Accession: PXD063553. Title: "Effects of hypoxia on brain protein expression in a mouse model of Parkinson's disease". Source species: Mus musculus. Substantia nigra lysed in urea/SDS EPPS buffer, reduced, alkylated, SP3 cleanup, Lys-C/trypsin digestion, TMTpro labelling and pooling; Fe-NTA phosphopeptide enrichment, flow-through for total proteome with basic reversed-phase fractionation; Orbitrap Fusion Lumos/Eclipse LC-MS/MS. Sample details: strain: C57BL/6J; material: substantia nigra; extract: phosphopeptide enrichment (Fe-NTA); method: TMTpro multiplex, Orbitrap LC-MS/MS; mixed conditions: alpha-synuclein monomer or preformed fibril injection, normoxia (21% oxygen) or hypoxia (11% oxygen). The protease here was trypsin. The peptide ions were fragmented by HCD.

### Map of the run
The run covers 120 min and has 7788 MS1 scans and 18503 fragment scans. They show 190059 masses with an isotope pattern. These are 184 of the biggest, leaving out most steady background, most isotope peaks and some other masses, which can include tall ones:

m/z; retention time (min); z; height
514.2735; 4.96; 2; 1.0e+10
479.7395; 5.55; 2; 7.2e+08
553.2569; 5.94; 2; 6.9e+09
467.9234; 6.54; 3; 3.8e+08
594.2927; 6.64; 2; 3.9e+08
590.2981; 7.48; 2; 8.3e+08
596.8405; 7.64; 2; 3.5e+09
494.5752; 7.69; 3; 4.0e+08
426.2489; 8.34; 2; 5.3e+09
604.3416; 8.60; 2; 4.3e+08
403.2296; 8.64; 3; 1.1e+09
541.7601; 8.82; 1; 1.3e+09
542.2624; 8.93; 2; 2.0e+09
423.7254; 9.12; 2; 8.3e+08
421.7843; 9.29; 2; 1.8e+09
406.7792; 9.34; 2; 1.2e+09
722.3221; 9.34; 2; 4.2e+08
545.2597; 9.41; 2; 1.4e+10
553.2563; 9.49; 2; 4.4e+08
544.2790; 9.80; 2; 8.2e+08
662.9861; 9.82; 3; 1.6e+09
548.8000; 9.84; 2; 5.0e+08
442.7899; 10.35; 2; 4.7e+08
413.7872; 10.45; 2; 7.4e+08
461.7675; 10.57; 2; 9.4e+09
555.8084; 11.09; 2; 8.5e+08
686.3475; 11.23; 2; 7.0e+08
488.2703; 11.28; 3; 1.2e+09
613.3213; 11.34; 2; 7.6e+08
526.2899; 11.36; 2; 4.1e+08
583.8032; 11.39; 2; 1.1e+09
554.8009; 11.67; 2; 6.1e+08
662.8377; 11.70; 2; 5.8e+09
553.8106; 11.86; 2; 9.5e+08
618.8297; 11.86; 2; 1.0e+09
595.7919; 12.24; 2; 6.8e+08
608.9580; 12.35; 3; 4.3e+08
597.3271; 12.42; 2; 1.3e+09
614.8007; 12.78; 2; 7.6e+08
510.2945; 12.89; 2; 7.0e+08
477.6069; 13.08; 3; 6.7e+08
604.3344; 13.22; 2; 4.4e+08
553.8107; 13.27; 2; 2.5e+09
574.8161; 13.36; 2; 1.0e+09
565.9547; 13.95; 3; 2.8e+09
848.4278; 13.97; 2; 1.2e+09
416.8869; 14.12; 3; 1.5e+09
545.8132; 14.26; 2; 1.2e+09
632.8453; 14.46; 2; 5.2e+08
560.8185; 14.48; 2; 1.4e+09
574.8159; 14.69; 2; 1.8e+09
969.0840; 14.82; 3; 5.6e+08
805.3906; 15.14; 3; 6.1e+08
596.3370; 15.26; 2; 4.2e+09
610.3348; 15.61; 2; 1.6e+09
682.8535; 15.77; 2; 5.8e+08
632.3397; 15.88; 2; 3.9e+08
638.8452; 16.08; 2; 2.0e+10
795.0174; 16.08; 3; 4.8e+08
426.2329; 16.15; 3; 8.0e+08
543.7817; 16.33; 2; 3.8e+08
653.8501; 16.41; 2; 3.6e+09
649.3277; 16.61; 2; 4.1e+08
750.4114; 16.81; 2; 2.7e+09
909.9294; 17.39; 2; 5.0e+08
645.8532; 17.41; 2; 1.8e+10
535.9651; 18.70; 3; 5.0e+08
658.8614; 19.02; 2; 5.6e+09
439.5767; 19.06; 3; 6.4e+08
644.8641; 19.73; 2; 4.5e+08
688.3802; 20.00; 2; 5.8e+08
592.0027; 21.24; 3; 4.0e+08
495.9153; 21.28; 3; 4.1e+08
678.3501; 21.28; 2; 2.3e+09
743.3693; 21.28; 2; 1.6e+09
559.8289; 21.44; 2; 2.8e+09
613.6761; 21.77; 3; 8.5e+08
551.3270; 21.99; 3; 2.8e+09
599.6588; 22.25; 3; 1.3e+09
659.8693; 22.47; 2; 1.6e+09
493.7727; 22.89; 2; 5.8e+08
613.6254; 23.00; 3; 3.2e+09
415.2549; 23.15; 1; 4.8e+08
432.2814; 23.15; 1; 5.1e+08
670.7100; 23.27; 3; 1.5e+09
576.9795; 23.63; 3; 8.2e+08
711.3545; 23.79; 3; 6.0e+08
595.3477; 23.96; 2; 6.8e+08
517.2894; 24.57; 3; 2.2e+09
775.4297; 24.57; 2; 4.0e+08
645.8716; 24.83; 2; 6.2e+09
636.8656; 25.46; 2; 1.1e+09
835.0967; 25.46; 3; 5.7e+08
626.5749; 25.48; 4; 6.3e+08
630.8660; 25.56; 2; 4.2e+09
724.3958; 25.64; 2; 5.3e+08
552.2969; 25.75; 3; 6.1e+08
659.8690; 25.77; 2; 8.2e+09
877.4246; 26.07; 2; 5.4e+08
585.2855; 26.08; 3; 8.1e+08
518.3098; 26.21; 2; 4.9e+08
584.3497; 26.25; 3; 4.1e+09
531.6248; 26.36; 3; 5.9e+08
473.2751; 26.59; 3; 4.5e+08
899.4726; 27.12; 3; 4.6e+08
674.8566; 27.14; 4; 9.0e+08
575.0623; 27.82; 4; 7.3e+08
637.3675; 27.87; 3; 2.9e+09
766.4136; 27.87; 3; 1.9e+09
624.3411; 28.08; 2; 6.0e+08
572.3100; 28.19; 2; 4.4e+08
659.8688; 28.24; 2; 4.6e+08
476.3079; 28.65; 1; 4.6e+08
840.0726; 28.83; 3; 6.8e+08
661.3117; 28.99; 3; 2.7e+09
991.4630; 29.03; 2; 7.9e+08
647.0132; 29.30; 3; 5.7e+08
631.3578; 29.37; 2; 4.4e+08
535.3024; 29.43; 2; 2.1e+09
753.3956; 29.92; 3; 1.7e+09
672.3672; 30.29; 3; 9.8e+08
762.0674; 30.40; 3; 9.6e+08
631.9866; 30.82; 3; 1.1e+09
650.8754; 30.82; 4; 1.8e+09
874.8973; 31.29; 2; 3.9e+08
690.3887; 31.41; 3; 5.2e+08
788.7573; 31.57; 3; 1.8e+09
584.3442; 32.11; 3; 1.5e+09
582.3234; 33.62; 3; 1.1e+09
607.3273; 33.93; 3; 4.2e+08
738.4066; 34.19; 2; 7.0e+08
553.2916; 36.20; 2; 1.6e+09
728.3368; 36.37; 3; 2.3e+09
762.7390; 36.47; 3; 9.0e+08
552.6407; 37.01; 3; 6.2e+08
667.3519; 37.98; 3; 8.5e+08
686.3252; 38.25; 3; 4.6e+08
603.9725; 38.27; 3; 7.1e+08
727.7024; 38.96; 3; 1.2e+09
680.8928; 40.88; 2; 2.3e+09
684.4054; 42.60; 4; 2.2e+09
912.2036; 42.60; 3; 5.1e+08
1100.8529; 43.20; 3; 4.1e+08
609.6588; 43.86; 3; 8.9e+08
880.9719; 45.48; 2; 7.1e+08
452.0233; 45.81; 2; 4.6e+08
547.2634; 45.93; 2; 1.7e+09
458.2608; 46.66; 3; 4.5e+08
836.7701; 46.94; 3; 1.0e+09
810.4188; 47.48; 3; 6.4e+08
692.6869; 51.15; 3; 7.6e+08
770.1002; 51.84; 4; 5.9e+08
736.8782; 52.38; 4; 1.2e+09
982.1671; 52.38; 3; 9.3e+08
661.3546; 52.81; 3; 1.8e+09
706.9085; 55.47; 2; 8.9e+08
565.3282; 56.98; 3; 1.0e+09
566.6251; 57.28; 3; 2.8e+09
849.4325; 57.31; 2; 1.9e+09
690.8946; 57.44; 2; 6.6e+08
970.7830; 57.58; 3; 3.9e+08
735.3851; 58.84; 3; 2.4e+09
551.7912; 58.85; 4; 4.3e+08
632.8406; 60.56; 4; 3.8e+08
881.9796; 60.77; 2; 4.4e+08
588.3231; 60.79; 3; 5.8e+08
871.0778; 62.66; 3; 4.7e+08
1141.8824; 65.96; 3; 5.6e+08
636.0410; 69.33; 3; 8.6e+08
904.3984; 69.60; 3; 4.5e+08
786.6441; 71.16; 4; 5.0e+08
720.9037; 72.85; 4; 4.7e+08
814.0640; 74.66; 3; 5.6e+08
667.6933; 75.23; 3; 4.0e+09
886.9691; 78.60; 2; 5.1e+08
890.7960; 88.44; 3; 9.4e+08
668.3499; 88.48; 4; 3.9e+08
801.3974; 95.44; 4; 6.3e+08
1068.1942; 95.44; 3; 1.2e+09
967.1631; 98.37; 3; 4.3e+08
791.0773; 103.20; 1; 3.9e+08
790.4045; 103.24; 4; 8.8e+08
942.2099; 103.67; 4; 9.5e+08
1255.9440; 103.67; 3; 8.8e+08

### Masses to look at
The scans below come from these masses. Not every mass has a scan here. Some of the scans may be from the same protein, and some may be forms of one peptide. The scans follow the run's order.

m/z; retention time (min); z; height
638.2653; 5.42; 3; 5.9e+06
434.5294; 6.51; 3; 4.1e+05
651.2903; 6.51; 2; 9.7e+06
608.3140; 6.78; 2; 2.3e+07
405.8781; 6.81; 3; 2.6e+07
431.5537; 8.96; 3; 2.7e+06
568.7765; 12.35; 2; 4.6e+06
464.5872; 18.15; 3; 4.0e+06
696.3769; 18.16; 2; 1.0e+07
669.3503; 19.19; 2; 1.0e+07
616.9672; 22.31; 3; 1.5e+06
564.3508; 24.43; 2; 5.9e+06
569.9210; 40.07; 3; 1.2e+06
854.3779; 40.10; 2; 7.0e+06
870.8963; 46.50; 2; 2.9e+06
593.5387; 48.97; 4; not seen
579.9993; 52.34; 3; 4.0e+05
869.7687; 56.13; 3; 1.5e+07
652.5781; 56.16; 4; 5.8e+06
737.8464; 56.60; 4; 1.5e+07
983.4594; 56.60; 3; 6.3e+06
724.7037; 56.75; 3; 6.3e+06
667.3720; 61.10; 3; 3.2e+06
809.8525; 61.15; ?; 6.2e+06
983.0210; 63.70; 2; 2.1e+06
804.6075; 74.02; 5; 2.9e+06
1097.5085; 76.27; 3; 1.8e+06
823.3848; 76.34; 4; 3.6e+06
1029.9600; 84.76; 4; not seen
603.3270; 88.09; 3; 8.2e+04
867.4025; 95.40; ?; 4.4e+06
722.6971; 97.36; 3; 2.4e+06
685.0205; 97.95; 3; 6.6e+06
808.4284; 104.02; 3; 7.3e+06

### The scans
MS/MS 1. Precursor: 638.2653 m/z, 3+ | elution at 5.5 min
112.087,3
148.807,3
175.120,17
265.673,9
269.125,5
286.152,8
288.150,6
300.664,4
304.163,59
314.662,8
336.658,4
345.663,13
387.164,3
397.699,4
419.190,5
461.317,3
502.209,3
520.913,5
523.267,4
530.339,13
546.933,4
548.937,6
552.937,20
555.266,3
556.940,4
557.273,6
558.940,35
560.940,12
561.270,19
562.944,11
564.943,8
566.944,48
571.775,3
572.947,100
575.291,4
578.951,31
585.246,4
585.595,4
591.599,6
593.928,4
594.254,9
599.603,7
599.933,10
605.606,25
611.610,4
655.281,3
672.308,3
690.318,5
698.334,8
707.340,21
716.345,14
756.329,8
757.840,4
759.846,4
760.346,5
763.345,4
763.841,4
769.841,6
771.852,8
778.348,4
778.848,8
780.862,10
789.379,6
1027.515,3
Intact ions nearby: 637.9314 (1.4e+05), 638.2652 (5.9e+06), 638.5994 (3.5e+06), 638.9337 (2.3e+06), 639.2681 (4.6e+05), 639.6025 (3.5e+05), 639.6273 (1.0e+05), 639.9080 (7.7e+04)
Ions assigned: 175.120 = y1 | 304.163 = y2 | 419.190 = y3 | 575.291 = y4 | 288.150 = y4++ | 690.318 = y5 | 345.663 = y5++ | 461.317 = b1 | 314.662 = b2++ | 286.152 = y2-H2O | 672.308 = y5-H2O | 336.658 = y5-H2O++ | 502.209 = y8-H3PO4++ | 594.254 = y10-H3PO4++ | 530.339 = b2-H3PO4 | 265.673 = b2-H3PO4++ | 397.699 = b4-H2O++ | 756.329 = b10-H3PO4++ | 605.606 = precursor-H3PO4+++ | 387.164 = DDR internal | 112.087 = imm(R-NH3)
Candidate sequences:
* [TMTpro]-RS[Phospho]PSS[Phospho]EDDRDER | 50%
* [TMTpro]-RS[Phospho]PS[Phospho]SEDDRDER | 50%
Positional isomers that this scan does not fully resolve.
Protein: Katanin p80 WD40 repeat-containing subunit B1 (Katnb1, Q8BG40)

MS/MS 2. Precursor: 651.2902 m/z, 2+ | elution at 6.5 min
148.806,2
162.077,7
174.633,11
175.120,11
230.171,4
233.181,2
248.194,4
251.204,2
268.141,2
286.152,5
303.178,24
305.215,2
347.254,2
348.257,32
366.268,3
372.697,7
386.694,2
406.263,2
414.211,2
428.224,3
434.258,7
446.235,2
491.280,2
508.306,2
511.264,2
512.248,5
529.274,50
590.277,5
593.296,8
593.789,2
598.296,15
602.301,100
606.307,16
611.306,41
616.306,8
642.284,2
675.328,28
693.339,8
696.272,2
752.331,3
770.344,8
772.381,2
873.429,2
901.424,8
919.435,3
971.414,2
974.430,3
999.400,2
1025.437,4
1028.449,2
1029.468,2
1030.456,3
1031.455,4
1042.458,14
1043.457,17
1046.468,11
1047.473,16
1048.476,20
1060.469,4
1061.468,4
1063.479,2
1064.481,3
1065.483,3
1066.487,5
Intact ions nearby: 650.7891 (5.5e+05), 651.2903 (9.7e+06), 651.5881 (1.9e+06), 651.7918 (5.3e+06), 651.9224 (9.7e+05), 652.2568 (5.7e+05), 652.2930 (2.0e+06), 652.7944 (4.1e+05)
Ions assigned: 175.120 = y1 | 303.178 = y2 | 529.274 = y4 | 696.272 = y5 | 434.258 = b1 | 491.280 = b2 | 606.307 = b3 | 999.400 = b6 | 286.152 = y2-NH3 | 414.211 = y3-H2O | 511.264 = y4-H2O | 512.248 = y4-NH3 | 598.296 = y5-H3PO4 | 770.344 = y7-H3PO4 | 675.328 = b4-H3PO4 | 772.381 = b5-H3PO4 | 901.424 = b6-H3PO4 | 406.263 = a1 | 602.301 = precursor-H3PO4++ | 642.284 = precursor-H2O++ | 305.215 = whole tag
Candidate sequences:
* [TMTpro]-EGDS[Phospho]PEQR | 99%
Protein: Mitochondrial protein C2orf69 homolog (Q9D9H8)

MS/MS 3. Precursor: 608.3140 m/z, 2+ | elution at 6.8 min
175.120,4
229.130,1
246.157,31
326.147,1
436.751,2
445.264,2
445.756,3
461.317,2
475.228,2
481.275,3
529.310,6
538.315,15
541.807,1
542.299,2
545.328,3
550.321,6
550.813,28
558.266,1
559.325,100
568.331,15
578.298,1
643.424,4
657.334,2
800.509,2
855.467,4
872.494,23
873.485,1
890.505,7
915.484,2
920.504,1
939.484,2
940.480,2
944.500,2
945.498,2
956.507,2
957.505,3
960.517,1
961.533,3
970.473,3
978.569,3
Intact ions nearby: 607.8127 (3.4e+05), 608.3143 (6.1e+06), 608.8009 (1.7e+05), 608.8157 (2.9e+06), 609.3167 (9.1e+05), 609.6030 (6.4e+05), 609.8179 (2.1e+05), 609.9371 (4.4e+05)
Ions assigned: 175.120 = y1 | 246.157 = y2 | 475.228 = y4 | 461.317 = b1 | 970.473 = b5 | 229.130 = y2-NH3 | 558.266 = y5-H3PO4 | 657.334 = y6-H3PO4 | 643.424 = b3-H3PO4 | 872.494 = b5-H3PO4 | 436.751 = b5-H3PO4++ | 559.325 = precursor-H3PO4++
Candidate sequences:
* [TMTpro]-RVT[Phospho]NDAR | 99%
Protein: Synaptosomal-associated protein 25 (Snap25, P60879)

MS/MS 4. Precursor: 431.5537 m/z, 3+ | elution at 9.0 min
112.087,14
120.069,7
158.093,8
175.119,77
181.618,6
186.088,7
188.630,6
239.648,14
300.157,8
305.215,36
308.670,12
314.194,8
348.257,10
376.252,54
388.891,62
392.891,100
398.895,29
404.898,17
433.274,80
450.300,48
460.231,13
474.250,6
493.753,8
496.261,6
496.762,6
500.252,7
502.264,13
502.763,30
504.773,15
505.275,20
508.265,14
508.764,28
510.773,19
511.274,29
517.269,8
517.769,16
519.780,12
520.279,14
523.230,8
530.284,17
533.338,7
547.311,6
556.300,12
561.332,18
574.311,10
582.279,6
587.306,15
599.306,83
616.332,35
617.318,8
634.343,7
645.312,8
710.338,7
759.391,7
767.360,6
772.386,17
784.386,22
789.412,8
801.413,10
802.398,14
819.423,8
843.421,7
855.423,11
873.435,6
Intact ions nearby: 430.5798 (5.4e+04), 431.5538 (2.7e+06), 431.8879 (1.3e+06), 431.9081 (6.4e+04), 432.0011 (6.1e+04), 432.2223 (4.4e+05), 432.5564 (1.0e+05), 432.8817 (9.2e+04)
Ions assigned: 175.119 = y1 | 239.648 = y3++ | 376.252 = b1 | 433.274 = b2 | 561.332 = b3 | 158.093 = y1-NH3 | 314.194 = y2-NH3 | 547.311 = y4-H3PO4 | 634.343 = y5-H3PO4 | 819.423 = y7-H3PO4 | 348.257 = a1 | 533.338 = a3 | 398.895 = precursor-H3PO4+++ | 112.087 = imm(R-NH3) | 305.215 = whole tag
Candidate sequences:
* [TMTpro]-AGQSS[Phospho]FRR | 55%
* [TMTpro]-AGQS[Phospho]SFRR | 10%
Positional isomers that this scan does not fully resolve.
Protein: Isoform 7 of PALM2-AKAP2 fusion protein (Pakap, O54931-7), if the peptide is right

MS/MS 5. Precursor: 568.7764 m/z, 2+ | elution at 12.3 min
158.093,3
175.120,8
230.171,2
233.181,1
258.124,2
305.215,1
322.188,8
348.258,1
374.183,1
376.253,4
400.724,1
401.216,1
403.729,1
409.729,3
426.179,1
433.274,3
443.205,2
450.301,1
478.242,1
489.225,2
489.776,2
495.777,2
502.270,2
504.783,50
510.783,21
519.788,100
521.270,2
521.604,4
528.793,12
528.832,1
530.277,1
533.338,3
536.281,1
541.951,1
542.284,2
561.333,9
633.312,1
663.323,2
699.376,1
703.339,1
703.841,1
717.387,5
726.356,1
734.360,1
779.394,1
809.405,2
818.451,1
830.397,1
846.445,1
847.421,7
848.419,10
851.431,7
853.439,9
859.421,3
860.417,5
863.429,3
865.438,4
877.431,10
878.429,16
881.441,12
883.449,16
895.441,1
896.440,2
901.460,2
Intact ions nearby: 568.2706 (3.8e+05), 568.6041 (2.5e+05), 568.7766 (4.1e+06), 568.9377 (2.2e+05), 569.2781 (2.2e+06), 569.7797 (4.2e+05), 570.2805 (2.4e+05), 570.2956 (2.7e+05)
Ions assigned: 175.120 = y1 | 322.188 = y2 | 376.253 = b1 | 433.274 = b2 | 561.333 = b3 | 158.093 = y1-NH3 | 478.242 = y4-H3PO4 | 663.323 = y6-H3PO4 | 717.387 = b5-H3PO4 | 348.258 = a1 | 533.338 = a3 | 519.788 = precursor-H3PO4++ | 305.215 = whole tag
Candidate sequences:
* [TMTpro]-AGQSS[Phospho]FR | 60%
* [TMTpro]-AGQS[Phospho]SFR | 35%
Positional isomers that this scan does not fully resolve.
Protein: Isoform 7 of PALM2-AKAP2 fusion protein (Pakap, O54931-7)

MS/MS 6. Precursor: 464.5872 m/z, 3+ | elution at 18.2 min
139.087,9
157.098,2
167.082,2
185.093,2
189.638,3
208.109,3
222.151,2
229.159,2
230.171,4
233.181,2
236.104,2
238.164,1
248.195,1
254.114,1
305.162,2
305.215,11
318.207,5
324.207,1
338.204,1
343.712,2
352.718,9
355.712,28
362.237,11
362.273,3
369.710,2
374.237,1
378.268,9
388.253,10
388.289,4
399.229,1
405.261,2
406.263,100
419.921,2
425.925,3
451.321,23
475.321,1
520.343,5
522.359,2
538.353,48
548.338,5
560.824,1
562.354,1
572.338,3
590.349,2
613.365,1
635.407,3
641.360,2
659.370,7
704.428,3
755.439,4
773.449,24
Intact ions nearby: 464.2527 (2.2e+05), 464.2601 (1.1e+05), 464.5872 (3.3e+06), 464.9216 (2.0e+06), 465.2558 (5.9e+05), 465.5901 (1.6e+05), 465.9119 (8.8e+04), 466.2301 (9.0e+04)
Ions assigned: 451.321 = y1 | 538.353 = y2 | 635.407 = y3 | 318.207 = y3++ | 406.263 = b1 | 590.349 = b3 | 520.343 = y2-H2O | 704.428 = y4-H3PO4 | 352.718 = y4-H3PO4++ | 572.338 = b3-H2O | 659.370 = b4-H3PO4 | 378.268 = a1 | 475.321 = a2 | 562.354 = a3 | 157.098 = PS-CO internal | 167.082 = PS-H2O internal | 185.093 = PS internal | 305.215 = whole tag
Candidate sequences:
* [TMTpro]-TPSS[Phospho]PSK[TMTpro] | 99%
Protein: Transforming acidic coiled-coil-containing protein 2 (Tacc2, Q9JJG0)

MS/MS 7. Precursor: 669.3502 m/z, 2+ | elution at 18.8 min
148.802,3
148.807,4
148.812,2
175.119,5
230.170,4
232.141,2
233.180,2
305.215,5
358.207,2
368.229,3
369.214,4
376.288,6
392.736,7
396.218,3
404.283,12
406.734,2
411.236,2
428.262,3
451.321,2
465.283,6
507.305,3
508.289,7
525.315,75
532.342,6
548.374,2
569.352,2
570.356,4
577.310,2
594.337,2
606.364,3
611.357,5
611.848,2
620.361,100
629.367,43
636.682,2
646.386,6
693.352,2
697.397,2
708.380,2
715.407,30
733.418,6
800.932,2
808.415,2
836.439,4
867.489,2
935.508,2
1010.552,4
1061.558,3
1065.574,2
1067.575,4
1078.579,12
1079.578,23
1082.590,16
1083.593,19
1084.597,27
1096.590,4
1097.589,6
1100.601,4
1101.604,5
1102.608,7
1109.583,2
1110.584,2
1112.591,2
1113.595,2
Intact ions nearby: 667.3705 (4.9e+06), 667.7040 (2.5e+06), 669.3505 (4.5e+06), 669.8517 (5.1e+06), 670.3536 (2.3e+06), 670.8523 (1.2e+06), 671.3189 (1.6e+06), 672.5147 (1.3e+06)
Ions assigned: 175.119 = y1 | 232.141 = y2 | 428.262 = y4 | 525.315 = y5 | 404.283 = b1 | 532.342 = b2 | 646.386 = b3 | 411.236 = y4-NH3 | 508.289 = y5-NH3 | 594.337 = y6-H3PO4 | 708.380 = y7-H3PO4 | 836.439 = y8-H3PO4 | 715.407 = b4-H3PO4 | 376.288 = a1 | 620.361 = precursor-H3PO4++ | 305.215 = whole tag
Candidate sequences:
* [TMTpro]-VQNS[Phospho]PPVGR | 99%
Protein: Transforming acidic coiled-coil-containing protein 2 (Tacc2, Q9JJG0)

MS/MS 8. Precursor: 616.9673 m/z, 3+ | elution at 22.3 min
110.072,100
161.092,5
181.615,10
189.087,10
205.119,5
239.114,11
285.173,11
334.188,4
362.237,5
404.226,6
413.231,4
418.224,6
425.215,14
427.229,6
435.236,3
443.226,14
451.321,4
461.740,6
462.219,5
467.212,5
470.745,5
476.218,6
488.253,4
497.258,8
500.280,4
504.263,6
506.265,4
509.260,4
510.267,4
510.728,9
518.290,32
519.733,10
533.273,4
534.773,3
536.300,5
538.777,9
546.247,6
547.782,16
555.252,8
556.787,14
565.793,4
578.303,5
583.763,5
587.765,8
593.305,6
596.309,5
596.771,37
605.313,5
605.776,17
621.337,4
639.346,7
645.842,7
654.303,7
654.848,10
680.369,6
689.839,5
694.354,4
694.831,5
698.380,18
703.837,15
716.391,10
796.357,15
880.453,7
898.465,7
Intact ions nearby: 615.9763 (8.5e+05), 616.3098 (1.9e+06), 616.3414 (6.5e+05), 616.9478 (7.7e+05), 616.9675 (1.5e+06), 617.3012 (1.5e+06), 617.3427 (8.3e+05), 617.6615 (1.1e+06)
Ions assigned: 205.119 = y2 | 443.226 = y4 | 639.346 = y6 | 898.465 = y9 | 362.237 = b1 | 476.218 = b6++ | 519.733 = b7++ | 555.252 = b8++ | 605.776 = b9++ | 654.303 = b10++ | 703.837 = b11++ | 425.215 = y4-H2O | 621.337 = y6-H2O | 880.453 = y9-H2O | 509.260 = y10-H2O++ | 518.290 = b3-H3PO4 | 716.391 = b5-H3PO4 | 796.357 = b5-H2O | 427.229 = b6-H3PO4++ | 467.212 = b6-H2O++ | 470.745 = b7-H3PO4++ | 510.728 = b7-H2O++ | 506.265 = b8-H3PO4++ | 546.247 = b8-H2O++ | 556.787 = b9-H3PO4++ | 596.771 = b9-H2O++ | 605.313 = b10-H3PO4++ | 654.848 = b11-H3PO4++ | 694.831 = b11-H2O++ | 161.092 = TS-CO internal | 189.087 = TS internal | 239.114 = TH internal | 334.188 = PVH internal | 435.236 = TPVH internal | 110.072 = imm(H)
Candidate sequences:
* [TMTpro]-GSS[Phospho]PTHSATPVHTSV | 70%
* [TMTpro]-GSSPT[Phospho]HSATPVHTSV | 15%
* [TMTpro]-GS[Phospho]SPTHSATPVHTSV | 10%
Positional isomers that this scan does not fully resolve.
Protein: Phosphatidylinositol-3-phosphate phosphatase MTMR1 (Mtmr1, Q9Z2C4)

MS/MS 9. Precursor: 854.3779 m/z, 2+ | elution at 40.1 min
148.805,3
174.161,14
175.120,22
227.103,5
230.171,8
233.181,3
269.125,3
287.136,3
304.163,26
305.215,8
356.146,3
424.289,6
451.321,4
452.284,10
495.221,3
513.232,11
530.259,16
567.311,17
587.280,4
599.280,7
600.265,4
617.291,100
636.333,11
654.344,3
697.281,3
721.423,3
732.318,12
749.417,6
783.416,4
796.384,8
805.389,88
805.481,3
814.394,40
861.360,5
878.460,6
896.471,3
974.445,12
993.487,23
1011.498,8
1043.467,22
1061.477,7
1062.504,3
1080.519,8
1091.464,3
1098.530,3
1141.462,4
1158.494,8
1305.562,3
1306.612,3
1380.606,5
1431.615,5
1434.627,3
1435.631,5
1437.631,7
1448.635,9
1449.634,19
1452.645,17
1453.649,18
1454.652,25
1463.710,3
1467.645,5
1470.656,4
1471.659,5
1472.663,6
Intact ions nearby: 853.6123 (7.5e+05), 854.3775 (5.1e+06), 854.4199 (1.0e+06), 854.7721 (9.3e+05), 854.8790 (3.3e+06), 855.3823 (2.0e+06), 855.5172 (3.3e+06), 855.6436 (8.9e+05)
Ions assigned: 175.120 = y1 | 304.163 = y2 | 530.259 = y4 | 617.291 = y5 | 732.318 = y6 | 861.360 = y7 | 974.445 = y8 | 452.284 = b1 | 567.311 = b2 | 1091.464 = b6 | 287.136 = y2-NH3 | 513.232 = y4-NH3 | 599.280 = y5-H2O | 600.265 = y5-NH3 | 1043.467 = y9-H3PO4 | 1158.494 = y10-H3PO4 | 636.333 = b3-H3PO4 | 749.417 = b4-H3PO4 | 878.460 = b5-H3PO4 | 993.487 = b6-H3PO4 | 1080.519 = b7-H3PO4 | 1306.612 = b9-H3PO4 | 424.289 = a1 | 805.389 = precursor-H3PO4++ | 227.103 = PE internal | 356.146 = PEE internal | 305.215 = whole tag
Candidate sequences:
* [TMTpro]-FDS[Phospho]LEDSPEER | 99%
Protein: Succinate dehydrogenase assembly factor 4, mitochondrial (Sdhaf4, Q8BTE0)

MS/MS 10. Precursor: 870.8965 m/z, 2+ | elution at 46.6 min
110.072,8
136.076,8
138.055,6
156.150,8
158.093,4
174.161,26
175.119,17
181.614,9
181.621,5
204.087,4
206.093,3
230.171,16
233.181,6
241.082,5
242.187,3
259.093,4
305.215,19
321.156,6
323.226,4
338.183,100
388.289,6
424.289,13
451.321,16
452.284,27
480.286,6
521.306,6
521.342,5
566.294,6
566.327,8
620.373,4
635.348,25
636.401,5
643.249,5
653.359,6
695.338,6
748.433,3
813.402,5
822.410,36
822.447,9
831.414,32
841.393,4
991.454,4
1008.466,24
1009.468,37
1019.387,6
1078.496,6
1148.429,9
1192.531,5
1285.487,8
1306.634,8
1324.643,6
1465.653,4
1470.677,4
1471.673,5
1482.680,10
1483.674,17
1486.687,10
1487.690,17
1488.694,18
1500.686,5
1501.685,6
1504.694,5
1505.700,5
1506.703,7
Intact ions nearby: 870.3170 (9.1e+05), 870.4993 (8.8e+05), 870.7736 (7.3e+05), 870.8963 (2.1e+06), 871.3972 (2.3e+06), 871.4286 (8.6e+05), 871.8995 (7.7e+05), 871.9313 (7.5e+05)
Ions assigned: 175.119 = y1 | 338.183 = y2 | 566.294 = y4 | 695.338 = y5 | 1008.466 = y8 | 452.284 = b1 | 566.327 = b2 | 158.093 = y1-NH3 | 321.156 = y2-NH3 | 635.348 = b3-H3PO4 | 424.289 = a1 | 136.076 = imm(Y) | 305.215 = whole tag
Candidate sequences:
* [TMTpro]-FNS[Phospho]PSEELDYR | 98%
Protein: Transforming acidic coiled-coil-containing protein 2 (Tacc2, Q9JJG0)

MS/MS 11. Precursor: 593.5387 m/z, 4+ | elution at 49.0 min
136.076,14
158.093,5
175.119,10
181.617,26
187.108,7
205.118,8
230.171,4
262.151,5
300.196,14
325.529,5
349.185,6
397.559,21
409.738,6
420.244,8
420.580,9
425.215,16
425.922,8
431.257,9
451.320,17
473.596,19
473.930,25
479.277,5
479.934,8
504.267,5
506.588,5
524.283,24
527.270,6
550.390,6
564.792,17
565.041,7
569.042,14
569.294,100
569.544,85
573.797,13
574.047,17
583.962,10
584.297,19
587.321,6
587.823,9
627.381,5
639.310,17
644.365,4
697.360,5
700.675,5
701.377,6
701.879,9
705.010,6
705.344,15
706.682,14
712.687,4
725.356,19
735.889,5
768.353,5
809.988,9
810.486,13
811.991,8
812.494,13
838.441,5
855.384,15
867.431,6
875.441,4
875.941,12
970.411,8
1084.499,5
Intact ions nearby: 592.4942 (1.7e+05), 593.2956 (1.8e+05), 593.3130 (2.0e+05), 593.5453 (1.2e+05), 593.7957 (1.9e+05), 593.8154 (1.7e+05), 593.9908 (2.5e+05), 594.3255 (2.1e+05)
Ions assigned: 175.119 = y1 | 262.151 = y2 | 425.215 = y3 | 524.283 = y4 | 639.310 = y5 | 768.353 = y6 | 855.384 = y7 | 970.411 = y8 | 409.738 = b4++ | 325.529 = b5+++ | 158.093 = y1-NH3 | 479.277 = b5-NH3++ | 875.441 = b12-H3PO4++ | 569.042 = precursor-H3PO4++++ | 136.076 = imm(Y)
Candidate sequences:
* [TMTpro]-RELDRFS[Phospho]LDSEDVYSR | 98%
Protein: SH3 and multiple ankyrin repeat domains protein 2 (Shank2, Q80Z38)

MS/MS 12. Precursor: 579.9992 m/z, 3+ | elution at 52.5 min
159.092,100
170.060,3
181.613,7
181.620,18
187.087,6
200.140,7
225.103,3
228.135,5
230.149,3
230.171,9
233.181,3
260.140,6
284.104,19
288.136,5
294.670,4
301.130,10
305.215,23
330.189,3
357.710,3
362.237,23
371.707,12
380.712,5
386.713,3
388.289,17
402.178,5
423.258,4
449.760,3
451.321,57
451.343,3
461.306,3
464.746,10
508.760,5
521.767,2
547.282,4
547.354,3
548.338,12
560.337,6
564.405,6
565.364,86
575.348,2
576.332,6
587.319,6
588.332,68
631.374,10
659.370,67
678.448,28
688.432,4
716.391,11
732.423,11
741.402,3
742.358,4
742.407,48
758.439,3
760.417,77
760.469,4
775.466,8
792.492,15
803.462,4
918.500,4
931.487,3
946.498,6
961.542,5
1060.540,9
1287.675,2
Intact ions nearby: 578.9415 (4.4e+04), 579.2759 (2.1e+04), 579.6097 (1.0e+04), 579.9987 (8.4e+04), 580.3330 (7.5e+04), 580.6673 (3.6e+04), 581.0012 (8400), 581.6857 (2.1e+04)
Ions assigned: 451.321 = y1 | 565.364 = y2 | 678.448 = y3 | 792.492 = y4 | 362.237 = b1 | 588.332 = b3 | 659.370 = b4 | 760.417 = b5 | 946.498 = b6 | 1060.540 = b7 | 1287.675 = b9 | 547.354 = y2-H2O | 548.338 = y2-NH3 | 775.466 = y4-NH3 | 961.542 = y5-NH3 | 742.407 = b5-H2O | 560.337 = a3 | 631.374 = a4 | 732.423 = a5 | 918.500 = a6 | 200.140 = NL-CO internal | 228.135 = NL internal | 260.140 = TW-CO internal | 288.136 = TW internal | 301.130 = WN internal | 402.178 = TWN internal | 159.092 = imm(W) | 305.215 = whole tag
Candidate sequences:
* [TMTpro]-GPEATWNLNK[TMTpro] | 99%
Protein: Lysosome-associated membrane glycoprotein 5 (Lamp5, Q9D387)

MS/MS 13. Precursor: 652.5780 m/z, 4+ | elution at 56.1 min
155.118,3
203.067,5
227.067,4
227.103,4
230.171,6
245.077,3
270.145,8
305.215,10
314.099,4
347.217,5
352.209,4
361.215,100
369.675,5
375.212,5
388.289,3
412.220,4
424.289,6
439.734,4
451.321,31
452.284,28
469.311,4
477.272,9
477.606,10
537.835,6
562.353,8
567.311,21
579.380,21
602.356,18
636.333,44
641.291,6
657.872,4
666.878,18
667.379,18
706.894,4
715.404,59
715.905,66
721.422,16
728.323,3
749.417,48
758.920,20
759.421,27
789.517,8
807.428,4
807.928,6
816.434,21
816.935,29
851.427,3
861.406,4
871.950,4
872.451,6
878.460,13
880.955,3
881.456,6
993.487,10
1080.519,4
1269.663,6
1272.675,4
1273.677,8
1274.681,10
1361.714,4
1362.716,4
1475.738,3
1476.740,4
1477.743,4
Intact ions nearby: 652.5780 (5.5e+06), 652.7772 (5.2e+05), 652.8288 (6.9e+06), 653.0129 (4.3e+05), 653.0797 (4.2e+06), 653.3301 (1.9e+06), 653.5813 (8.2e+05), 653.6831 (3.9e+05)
Ions assigned: 451.321 = y1 | 579.380 = y2 | 789.517 = y4 | 537.835 = y6++ | 602.356 = y7++ | 666.878 = y8++ | 715.404 = y9++ | 477.272 = y9+++ | 758.920 = y10++ | 816.434 = y11++ | 880.955 = y12++ | 452.284 = b1 | 567.311 = b2 | 562.353 = y2-NH3 | 657.872 = y8-H2O++ | 706.894 = y9-NH3++ | 807.428 = y11-H2O++ | 807.928 = y11-NH3++ | 871.950 = y12-H2O++ | 636.333 = b3-H3PO4 | 749.417 = b4-H3PO4 | 878.460 = b5-H3PO4 | 993.487 = b6-H3PO4 | 1080.519 = b7-H3PO4 | 424.289 = a1 | 203.067 = DS internal | 227.067 = ED-H2O internal | 227.103 = PE internal | 245.077 = ED internal | 641.291 = PEERE internal | 305.215 = whole tag | 477.606 = y9+++ 13C | 667.379 = y8++ 13C | 715.905 = y9++ 13C | 759.421 = y10++ 13C | 816.935 = y11++ 13C | 872.451 = y12-H2O++ 13C | 881.456 = y12++ 13C
Candidate sequences:
* [TMTpro]-FDS[Phospho]LEDSPEEREPLQK[TMTpro] | 99%
Protein: Succinate dehydrogenase assembly factor 4, mitochondrial (Sdhaf4, Q8BTE0)

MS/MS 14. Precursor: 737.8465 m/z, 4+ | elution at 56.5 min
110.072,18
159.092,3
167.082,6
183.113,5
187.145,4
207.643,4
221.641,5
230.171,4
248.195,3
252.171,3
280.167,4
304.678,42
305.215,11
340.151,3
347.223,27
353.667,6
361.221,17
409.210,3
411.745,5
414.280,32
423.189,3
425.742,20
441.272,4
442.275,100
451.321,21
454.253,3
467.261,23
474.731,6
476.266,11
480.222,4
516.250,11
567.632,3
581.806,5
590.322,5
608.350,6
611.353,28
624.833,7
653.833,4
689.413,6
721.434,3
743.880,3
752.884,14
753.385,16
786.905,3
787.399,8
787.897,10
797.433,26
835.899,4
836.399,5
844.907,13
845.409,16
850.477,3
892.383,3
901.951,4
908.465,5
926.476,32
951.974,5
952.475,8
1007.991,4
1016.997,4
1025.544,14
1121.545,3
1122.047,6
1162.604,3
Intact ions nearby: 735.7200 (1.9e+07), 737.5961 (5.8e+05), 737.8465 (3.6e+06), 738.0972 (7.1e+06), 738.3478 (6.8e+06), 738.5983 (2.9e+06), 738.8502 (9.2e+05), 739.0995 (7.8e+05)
Ions assigned: 451.321 = y1 | 611.353 = y2 | 797.433 = y3 | 926.476 = y4 | 1025.544 = y5 | 653.833 = y8++ | 752.884 = y10++ | 442.275 = b1 | 221.641 = b1++ | 353.667 = b3++ | 474.731 = b5++ | 908.465 = y4-H2O | 743.880 = y10-H2O++ | 787.399 = y11-H3PO4++ | 951.974 = y14-H3PO4++ | 608.350 = b3-H3PO4 | 304.678 = b3-H3PO4++ | 721.434 = b4-H3PO4 | 361.221 = b4-H3PO4++ | 850.477 = b5-H3PO4 | 425.742 = b5-H3PO4++ | 476.266 = b6-H3PO4++ | 516.250 = b6-H2O++ | 590.322 = b8-H3PO4++ | 844.907 = b13-H3PO4++ | 414.280 = a1 | 480.222 = PTGSH internal | 110.072 = imm(H) | 159.092 = imm(W) | 305.215 = whole tag | 753.385 = y10++ 13C | 787.897 = y11-H3PO4++ 13C | 845.409 = b13-H3PO4++ 13C | 952.475 = y14-H3PO4++ 13C
Candidate sequences:
* [TMTpro]-HPS[Phospho]IETLDS[Phospho]PTGSHVEWC[Carbamidomethyl]K[TMTpro] | 95%
Protein: Phosphatidylinositol-3-phosphate phosphatase MTMR1 (Mtmr1, Q9Z2C4)

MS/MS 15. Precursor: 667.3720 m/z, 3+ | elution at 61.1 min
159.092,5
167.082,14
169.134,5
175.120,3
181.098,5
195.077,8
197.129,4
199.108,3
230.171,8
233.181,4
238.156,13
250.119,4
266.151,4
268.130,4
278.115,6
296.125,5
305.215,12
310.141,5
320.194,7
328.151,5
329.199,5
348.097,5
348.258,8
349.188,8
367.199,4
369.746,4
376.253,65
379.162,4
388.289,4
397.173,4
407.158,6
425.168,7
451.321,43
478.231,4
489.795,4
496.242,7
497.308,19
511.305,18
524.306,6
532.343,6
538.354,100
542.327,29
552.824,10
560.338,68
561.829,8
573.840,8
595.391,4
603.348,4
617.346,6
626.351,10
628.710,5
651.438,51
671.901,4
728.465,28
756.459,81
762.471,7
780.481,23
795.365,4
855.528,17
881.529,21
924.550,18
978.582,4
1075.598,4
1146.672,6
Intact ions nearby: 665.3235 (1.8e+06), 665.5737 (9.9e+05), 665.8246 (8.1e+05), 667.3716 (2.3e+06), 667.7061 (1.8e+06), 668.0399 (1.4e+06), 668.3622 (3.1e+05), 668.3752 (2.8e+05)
Ions assigned: 451.321 = y1 | 538.354 = y2 | 651.438 = y3 | 780.481 = y4 | 881.529 = y5 | 978.582 = y6 | 489.795 = y6++ | 376.253 = b1 | 560.338 = b3 | 756.459 = b5 | 855.528 = b6 | 762.471 = y4-H2O | 524.306 = y7-H3PO4++ | 1146.672 = y8-H3PO4 | 573.840 = y8-H3PO4++ | 671.901 = y10-H3PO4++ | 542.327 = b3-H2O | 924.550 = b7-H3PO4 | 348.258 = a1 | 532.343 = a3 | 728.465 = a5 | 169.134 = PV-CO internal | 181.098 = PT-H2O internal | 197.129 = PV internal | 199.108 = PT internal | 310.141 = PTE-H2O internal | 328.151 = PTE internal | 305.215 = whole tag
Candidate sequences:
* [TMTpro]-APSPVVS[Phospho]PTELSK[TMTpro] | 99%
Protein: SH3 and multiple ankyrin repeat domains protein 2 (Shank2, Q80Z38)

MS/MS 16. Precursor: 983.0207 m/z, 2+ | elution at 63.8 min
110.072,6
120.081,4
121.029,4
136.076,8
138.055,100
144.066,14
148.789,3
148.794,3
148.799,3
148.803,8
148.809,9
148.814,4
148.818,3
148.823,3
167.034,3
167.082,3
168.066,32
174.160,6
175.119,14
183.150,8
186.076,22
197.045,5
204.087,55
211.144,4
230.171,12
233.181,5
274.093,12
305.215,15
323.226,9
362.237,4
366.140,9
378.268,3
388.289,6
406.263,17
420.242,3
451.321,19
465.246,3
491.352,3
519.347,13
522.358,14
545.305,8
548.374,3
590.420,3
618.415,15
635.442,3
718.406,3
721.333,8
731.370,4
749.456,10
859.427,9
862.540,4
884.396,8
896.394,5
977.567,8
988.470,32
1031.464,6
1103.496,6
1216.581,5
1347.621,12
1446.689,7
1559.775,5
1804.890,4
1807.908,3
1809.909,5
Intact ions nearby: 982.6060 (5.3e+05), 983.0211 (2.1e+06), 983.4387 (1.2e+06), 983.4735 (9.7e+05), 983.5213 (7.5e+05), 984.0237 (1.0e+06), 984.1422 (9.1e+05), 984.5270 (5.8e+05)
Ions assigned: 175.119 = y1 | 545.305 = y4 | 731.370 = y6 | 859.427 = y7 | 988.470 = y8 | 1103.496 = y9 | 1216.581 = y10 | 1347.621 = y11 | 1446.689 = y12 | 1559.775 = y13 | 406.263 = b1 | 519.347 = b2 | 618.415 = b3 | 749.456 = b4 | 862.540 = b5 | 977.567 = b6 | 378.268 = a1 | 491.352 = a2 | 590.420 = a3 | 305.215 = whole tag
Candidate sequences:
* [TMTpro]-TLVMLDEQGEQLER | 99%
Protein: Synaptosomal-associated protein 25 (Snap25, P60879)

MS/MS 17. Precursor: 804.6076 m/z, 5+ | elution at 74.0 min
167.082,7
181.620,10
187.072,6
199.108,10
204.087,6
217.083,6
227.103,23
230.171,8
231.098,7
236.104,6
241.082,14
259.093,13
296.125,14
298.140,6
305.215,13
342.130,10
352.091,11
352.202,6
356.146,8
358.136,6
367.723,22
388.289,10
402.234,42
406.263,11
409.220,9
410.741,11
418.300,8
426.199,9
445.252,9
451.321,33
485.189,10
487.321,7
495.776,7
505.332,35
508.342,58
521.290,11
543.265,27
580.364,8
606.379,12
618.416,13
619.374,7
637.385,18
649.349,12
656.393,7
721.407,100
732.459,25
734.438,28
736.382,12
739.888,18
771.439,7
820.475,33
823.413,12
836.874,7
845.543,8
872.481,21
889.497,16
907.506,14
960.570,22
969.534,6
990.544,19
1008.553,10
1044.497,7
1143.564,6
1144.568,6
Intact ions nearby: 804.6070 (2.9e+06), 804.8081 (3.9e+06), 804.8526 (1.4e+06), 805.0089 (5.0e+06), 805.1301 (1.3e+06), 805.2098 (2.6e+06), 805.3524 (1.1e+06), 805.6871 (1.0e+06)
Ions assigned: 451.321 = y1 | 508.342 = y2 | 637.385 = y3 | 734.438 = y4 | 367.723 = y4++ | 543.265 = y7++ | 406.263 = b1 | 505.332 = b2 | 606.379 = b3 | 721.407 = b4 | 820.475 = b5 | 907.506 = b6 | 1008.553 = b7 | 619.374 = y3-H2O | 402.234 = y5-H3PO4++ | 487.321 = b2-H2O | 889.497 = b6-H2O | 990.544 = b7-H2O | 187.072 = EG internal | 199.108 = EP-CO internal | 217.083 = TD internal | 227.103 = EP internal | 231.098 = TE internal | 352.091 = PSS[Phospho] internal | 358.136 = DGNA internal | 305.215 = whole tag
Candidate sequences:
* [TMTpro]-TVTDVSTIDGNAAELVSGRPLSDTTEPSS[Phospho]PEGK[TMTpro] | 75%
* [TMTpro]-TVTDVSTIDGNAAELVSGRPLSDTTEPS[Phospho]SPEGK[TMTpro] | 10%
Positional isomers that this scan does not fully resolve.
Protein: Isoform 7 of PALM2-AKAP2 fusion protein (Pakap, O54931-7)

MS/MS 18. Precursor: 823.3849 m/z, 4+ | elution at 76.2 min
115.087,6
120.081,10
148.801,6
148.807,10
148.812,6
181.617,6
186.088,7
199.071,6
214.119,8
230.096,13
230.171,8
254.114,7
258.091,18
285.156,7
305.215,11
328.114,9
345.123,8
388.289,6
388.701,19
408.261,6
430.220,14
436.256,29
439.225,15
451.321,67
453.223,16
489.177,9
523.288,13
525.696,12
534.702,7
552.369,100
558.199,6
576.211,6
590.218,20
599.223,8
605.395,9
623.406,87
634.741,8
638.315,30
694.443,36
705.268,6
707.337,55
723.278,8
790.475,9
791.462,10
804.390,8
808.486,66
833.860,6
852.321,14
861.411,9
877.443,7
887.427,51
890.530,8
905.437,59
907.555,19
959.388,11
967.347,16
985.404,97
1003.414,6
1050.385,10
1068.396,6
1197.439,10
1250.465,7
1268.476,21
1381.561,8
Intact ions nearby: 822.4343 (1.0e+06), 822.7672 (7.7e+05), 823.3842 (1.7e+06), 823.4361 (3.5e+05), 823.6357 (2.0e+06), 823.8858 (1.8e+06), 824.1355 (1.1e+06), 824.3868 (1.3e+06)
Ions assigned: 451.321 = y1 | 552.369 = y2 | 623.406 = y3 | 694.443 = y4 | 808.486 = y5 | 907.555 = y6 | 436.256 = b1 | 523.288 = b2 | 638.315 = b3 | 1003.414 = b6 | 605.395 = y3-H2O | 790.475 = y5-H2O | 791.462 = y5-NH3 | 890.530 = y6-NH3 | 707.337 = b4-H3PO4 | 804.390 = b5-H3PO4 | 905.437 = b6-H3PO4 | 985.404 = b6-H2O | 408.261 = a1 | 186.088 = NA internal | 214.119 = VN internal | 230.096 = PC[Carbamidomethyl]-CO internal | 258.091 = PC[Carbamidomethyl] internal | 285.156 = VNA internal | 345.123 = PC[Carbamidomethyl]S internal | 489.177 = PC[Carbamidomethyl]SGS internal | 576.211 = PC[Carbamidomethyl]SGSS internal | 120.081 = imm(F) | 305.215 = whole tag
Candidate sequences:
* [TMTpro]-MSDS[Phospho]PTPC[Carbamidomethyl]SGSSFEDTEALVNAATK[TMTpro] | 98%
Protein: Transforming acidic coiled-coil-containing protein 2 (Tacc2, Q9JJG0)

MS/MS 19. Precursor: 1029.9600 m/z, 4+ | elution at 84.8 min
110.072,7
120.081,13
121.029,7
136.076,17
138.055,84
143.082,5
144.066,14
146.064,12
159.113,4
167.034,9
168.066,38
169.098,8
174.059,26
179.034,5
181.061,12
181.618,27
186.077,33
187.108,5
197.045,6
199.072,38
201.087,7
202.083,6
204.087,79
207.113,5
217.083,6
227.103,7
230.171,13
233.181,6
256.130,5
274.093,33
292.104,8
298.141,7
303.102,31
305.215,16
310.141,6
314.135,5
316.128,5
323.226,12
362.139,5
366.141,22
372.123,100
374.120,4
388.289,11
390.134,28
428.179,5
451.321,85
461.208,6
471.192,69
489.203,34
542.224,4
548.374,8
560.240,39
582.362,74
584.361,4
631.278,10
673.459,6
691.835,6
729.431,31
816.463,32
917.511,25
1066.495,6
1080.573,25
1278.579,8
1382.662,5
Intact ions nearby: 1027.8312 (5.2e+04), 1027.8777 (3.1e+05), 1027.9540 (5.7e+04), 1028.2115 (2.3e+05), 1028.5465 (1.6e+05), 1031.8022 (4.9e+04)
Ions assigned: 451.321 = y1 | 582.362 = y2 | 729.431 = y3 | 816.463 = y4 | 917.511 = y5 | 1080.573 = y6 | 174.059 = b1 | 303.102 = b2 | 390.134 = b3 | 489.203 = b4 | 560.240 = b5 | 631.278 = b6 | 372.123 = b3-H2O | 471.192 = b4-H2O | 542.224 = b5-H2O | 146.064 = a1 | 362.139 = a3 | 461.208 = a4 | 143.082 = AA internal | 159.113 = SV-CO internal | 169.098 = PA internal | 187.108 = SV internal | 199.072 = ES-H2O internal | 201.087 = AE internal | 202.083 = SN internal | 217.083 = ES internal | 227.103 = PE internal | 314.135 = PES internal | 316.128 = SNN internal | 428.179 = PESN internal | 110.072 = imm(H) | 120.081 = imm(F) | 136.076 = imm(Y) | 305.215 = whole tag
Candidate sequences:
* [Acetyl]-MESVAAESS[Phospho]PALENEHFQETPESNNSVYTSFMK[TMTpro] | 50%
* [Acetyl]-MESVAAES[Phospho]SPALENEHFQETPESNNSVYTSFMK[TMTpro] | 15%
* [Acetyl]-MESVAAESSPALENEHFQET[Phospho]PESNNSVYTSFMK[TMTpro] | 10%
* [Acetyl]-MESVAAESSPALENEHFQETPESNNS[Phospho]VYTSFMK[TMTpro] | 5%
Positional isomers that this scan does not fully resolve.
Protein: 5'-AMP-activated protein kinase subunit gamma-1 (Prkag1, O54950)

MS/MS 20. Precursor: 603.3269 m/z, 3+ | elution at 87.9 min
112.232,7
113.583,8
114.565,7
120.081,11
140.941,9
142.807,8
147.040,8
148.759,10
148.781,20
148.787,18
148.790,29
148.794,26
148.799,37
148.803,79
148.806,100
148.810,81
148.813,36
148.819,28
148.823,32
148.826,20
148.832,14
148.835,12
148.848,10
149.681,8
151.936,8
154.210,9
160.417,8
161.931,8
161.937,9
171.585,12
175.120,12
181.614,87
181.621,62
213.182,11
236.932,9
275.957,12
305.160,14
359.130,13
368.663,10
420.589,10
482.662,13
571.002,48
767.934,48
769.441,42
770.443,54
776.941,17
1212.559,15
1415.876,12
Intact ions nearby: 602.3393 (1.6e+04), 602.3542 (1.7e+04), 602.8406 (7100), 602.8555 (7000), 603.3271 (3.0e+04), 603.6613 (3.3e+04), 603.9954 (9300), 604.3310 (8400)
Ions assigned: none made
Candidate sequences: no reliable match

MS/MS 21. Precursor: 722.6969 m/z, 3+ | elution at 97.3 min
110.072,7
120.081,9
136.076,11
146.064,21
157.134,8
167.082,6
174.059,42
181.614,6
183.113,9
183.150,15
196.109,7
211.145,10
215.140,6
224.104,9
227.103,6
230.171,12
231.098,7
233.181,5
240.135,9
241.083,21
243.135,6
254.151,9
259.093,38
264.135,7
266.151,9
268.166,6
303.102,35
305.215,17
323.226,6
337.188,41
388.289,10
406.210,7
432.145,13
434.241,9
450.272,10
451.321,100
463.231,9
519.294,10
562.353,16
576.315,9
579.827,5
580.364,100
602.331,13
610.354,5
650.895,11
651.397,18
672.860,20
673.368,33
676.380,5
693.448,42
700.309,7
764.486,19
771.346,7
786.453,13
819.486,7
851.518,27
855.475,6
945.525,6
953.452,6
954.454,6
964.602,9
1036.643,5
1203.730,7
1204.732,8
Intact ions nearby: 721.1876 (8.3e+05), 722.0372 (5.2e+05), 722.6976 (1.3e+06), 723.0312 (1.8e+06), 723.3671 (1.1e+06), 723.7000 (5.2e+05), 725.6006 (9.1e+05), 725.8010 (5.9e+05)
Ions assigned: 451.321 = y1 | 580.364 = y2 | 693.448 = y3 | 764.486 = y4 | 851.518 = y5 | 964.602 = y6 | 1203.730 = y9 | 650.895 = y10++ | 174.059 = b1 | 303.102 = b2 | 432.145 = b3 | 562.353 = y2-H2O | 146.064 = a1 | 183.150 = PL-CO internal | 211.145 = PL internal | 215.140 = LE-CO internal | 227.103 = EP internal | 231.098 = EE-CO internal | 240.135 = PAA internal | 241.083 = EE-H2O internal | 243.135 = LE internal | 259.093 = EE internal | 266.151 = PPA internal | 268.166 = PLG internal | 337.188 = PPAA internal | 450.272 = PPAAL internal | 305.215 = whole tag | 1204.732 = y9 13C
Candidate sequences:
* [Acetyl]-MEEPLGS[Phospho]PPAALSALEK[TMTpro] | 99%
Protein: RILP-like protein 1 (Rilpl1, Q9JJC6)

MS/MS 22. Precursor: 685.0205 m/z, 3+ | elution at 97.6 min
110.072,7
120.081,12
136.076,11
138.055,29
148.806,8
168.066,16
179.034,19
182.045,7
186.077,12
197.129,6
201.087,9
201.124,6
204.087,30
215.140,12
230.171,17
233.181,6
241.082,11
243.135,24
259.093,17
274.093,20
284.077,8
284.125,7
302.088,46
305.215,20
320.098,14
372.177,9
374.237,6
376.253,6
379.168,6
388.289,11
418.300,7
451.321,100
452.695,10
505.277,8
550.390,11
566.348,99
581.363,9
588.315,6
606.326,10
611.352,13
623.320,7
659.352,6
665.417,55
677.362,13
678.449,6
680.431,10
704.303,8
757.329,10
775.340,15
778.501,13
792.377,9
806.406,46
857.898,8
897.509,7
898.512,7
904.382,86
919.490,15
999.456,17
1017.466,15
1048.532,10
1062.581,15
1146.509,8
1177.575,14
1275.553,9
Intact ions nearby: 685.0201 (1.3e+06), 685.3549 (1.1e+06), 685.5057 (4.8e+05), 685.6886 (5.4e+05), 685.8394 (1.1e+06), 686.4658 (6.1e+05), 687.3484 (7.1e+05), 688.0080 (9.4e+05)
Ions assigned: 451.321 = y1 | 566.348 = y2 | 665.417 = y3 | 778.501 = y4 | 704.303 = b3 | 775.340 = b4 | 904.382 = b5 | 1017.466 = b6 | 1146.509 = b7 | 1275.553 = b8 | 505.277 = b2-H3PO4 | 606.326 = b3-H3PO4 | 677.362 = b4-H3PO4 | 757.329 = b4-H2O | 806.406 = b5-H3PO4 | 919.490 = b6-H3PO4 | 999.456 = b6-H2O | 1048.532 = b7-H3PO4 | 1177.575 = b8-H3PO4 | 201.087 = AE internal | 215.140 = EL-CO internal | 241.082 = EE-H2O internal | 243.135 = EL internal | 259.093 = EE internal | 372.177 = ELE internal | 305.215 = whole tag
Candidate sequences:
* [TMTpro]-S[Phospho]MTAELEELVDK[TMTpro] | 95%
Protein: a variant or close relative of SH3 and multiple ankyrin repeat domains protein 2 (Shank2, Q80Z38)

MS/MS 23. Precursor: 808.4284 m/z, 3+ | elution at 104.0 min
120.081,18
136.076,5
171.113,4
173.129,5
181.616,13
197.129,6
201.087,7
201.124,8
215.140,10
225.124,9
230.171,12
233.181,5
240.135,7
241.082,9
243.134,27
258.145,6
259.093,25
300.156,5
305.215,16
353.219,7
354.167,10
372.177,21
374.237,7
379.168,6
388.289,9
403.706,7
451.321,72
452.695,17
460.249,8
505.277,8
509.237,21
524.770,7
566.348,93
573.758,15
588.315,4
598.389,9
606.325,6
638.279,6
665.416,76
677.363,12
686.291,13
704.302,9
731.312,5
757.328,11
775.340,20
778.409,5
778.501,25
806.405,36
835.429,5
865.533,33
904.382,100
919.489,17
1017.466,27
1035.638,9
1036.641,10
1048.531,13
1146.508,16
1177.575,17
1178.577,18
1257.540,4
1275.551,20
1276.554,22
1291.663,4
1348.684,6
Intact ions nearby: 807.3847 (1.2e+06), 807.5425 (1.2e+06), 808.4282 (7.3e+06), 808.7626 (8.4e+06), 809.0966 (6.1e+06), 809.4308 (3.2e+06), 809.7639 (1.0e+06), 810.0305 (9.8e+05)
Ions assigned: 451.321 = y1 | 566.348 = y2 | 665.416 = y3 | 778.501 = y4 | 865.533 = y5 | 1035.638 = y7 | 704.302 = b3 | 775.340 = b4 | 904.382 = b5 | 1017.466 = b6 | 1146.508 = b7 | 1275.551 = b8 | 505.277 = b2-H3PO4 | 606.325 = b3-H3PO4 | 686.291 = b3-H2O | 677.363 = b4-H3PO4 | 757.328 = b4-H2O | 806.405 = b5-H3PO4 | 919.489 = b6-H3PO4 | 1048.531 = b7-H3PO4 | 1177.575 = b8-H3PO4 | 1257.540 = b8-H2O | 171.113 = LG internal | 173.129 = LS-CO internal | 201.087 = AE internal | 201.124 = LS internal | 215.140 = EL-CO internal | 225.124 = EL-H2O internal | 240.135 = GLS-H2O internal | 241.082 = EE-H2O internal | 243.134 = EL internal | 258.145 = GLS internal | 259.093 = EE internal | 300.156 = ELG internal | 354.167 = ELE-H2O internal | 372.177 = ELE internal | 305.215 = whole tag | 1036.641 = y7 13C | 1178.577 = b8-H3PO4 13C | 1276.554 = b8 13C
Candidate sequences:
* [TMTpro]-S[Phospho]MTAELEELGLSLVDK[TMTpro] | 99%
Protein: SH3 and multiple ankyrin repeat domains protein 2 (Shank2, Q80Z38)

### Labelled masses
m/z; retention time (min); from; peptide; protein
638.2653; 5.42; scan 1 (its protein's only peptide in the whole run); [TMTpro]-RS[Phospho]PSS[Phospho]EDDRDER (site uncertain); Katnb1 (rests on one peptide)
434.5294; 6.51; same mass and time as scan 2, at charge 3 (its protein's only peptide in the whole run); [TMTpro]-EGDS[Phospho]PEQR; Mitochondrial protein C2orf69 homolog (Q9D9H8) (rests on one peptide)
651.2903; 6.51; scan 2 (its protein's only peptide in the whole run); [TMTpro]-EGDS[Phospho]PEQR; Mitochondrial protein C2orf69 homolog (Q9D9H8) (rests on one peptide)
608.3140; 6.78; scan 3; [TMTpro]-RVT[Phospho]NDAR; Snap25
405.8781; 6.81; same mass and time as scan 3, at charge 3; [TMTpro]-RVT[Phospho]NDAR; Snap25
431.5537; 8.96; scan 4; [TMTpro]-AGQSS[Phospho]FRR (uncertain); Pakap, if the peptide is right
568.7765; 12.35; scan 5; [TMTpro]-AGQSS[Phospho]FR (site uncertain); Pakap
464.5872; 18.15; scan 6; [TMTpro]-TPSS[Phospho]PSK[TMTpro]; Tacc2
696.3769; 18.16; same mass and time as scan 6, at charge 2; [TMTpro]-TPSS[Phospho]PSK[TMTpro]; Tacc2
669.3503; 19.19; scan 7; [TMTpro]-VQNS[Phospho]PPVGR; Tacc2
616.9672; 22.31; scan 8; [TMTpro]-GSS[Phospho]PTHSATPVHTSV (site uncertain); Mtmr1
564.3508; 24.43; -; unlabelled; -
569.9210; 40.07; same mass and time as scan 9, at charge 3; [TMTpro]-FDS[Phospho]LEDSPEER; Sdhaf4
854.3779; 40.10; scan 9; [TMTpro]-FDS[Phospho]LEDSPEER; Sdhaf4
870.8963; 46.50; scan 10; [TMTpro]-FNS[Phospho]PSEELDYR; Tacc2
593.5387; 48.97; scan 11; [TMTpro]-RELDRFS[Phospho]LDSEDVYSR; Shank2
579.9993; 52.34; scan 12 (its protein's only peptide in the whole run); [TMTpro]-GPEATWNLNK[TMTpro]; Lamp5 (rests on one peptide)
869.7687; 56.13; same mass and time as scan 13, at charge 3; [TMTpro]-FDS[Phospho]LEDSPEEREPLQK[TMTpro]; Sdhaf4
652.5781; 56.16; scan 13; [TMTpro]-FDS[Phospho]LEDSPEEREPLQK[TMTpro]; Sdhaf4
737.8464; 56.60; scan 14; [TMTpro]-HPS[Phospho]IETLDS[Phospho]PTGSHVEWC[Carbamidomethyl]K[TMTpro]; Mtmr1
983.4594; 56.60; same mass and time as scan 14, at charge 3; [TMTpro]-HPS[Phospho]IETLDS[Phospho]PTGSHVEWC[Carbamidomethyl]K[TMTpro]; Mtmr1
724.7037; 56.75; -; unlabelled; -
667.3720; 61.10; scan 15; [TMTpro]-APSPVVS[Phospho]PTELSK[TMTpro]; Shank2
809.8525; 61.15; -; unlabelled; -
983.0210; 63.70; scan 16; [TMTpro]-TLVMLDEQGEQLER; Snap25
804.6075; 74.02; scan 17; [TMTpro]-TVTDVSTIDGNAAELVSGRPLSDTTEPSS[Phospho]PEGK[TMTpro] (site uncertain); Pakap
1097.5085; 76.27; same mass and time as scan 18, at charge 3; [TMTpro]-MSDS[Phospho]PTPC[Carbamidomethyl]SGSSFEDTEALVNAATK[TMTpro]; Tacc2
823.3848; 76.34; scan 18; [TMTpro]-MSDS[Phospho]PTPC[Carbamidomethyl]SGSSFEDTEALVNAATK[TMTpro]; Tacc2
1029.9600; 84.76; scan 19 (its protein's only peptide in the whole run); [Acetyl]-MESVAAESS[Phospho]PALENEHFQETPESNNSVYTSFMK[TMTpro] (site uncertain); Prkag1 (rests on one peptide)
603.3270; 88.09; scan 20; unlabelled; -
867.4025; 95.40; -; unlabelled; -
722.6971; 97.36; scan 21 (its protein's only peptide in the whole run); [Acetyl]-MEEPLGS[Phospho]PPAALSALEK[TMTpro]; Rilpl1 (rests on one peptide)
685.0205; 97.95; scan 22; [TMTpro]-S[Phospho]MTAELEELVDK[TMTpro]; a variant or close relative of Shank2
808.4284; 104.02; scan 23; [TMTpro]-S[Phospho]MTAELEELGLSLVDK[TMTpro]; Shank2

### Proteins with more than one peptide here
- Scans 3 and 16: 2 peptides of Synaptosomal-associated protein 25 (Snap25, P60879). These scans cover residues 46-59 and 136-142 of its 206 residues.
- Scans 5 and 17: 2 peptides of Isoform 7 of PALM2-AKAP2 fusion protein (Pakap, O54931-7). These scans cover residues 206-212 and 320-352 of its 376 residues. Scan 4 may belong here too.
- Scans 6, 7, 10 and 18: 4 peptides of Transforming acidic coiled-coil-containing protein 2 (Tacc2, Q9JJG0). These scans cover residues 416-424, 580-586, 712-722 and 768-792 of its 1149 residues.
- Scans 8 and 14: 2 peptides of Phosphatidylinositol-3-phosphate phosphatase MTMR1 (Mtmr1, Q9Z2C4). These scans cover residues 45-63 and 655-669 of its 669 residues.
- Scans 9 and 13: 2 peptides of Succinate dehydrogenase assembly factor 4, mitochondrial (Sdhaf4, Q8BTE0). These scans cover residues 54-69 of its 104 residues.
- Scans 11, 15, 22 and 23: 4 peptides of SH3 and multiple ankyrin repeat domains protein 2 (Shank2, Q80Z38) or of its close relatives.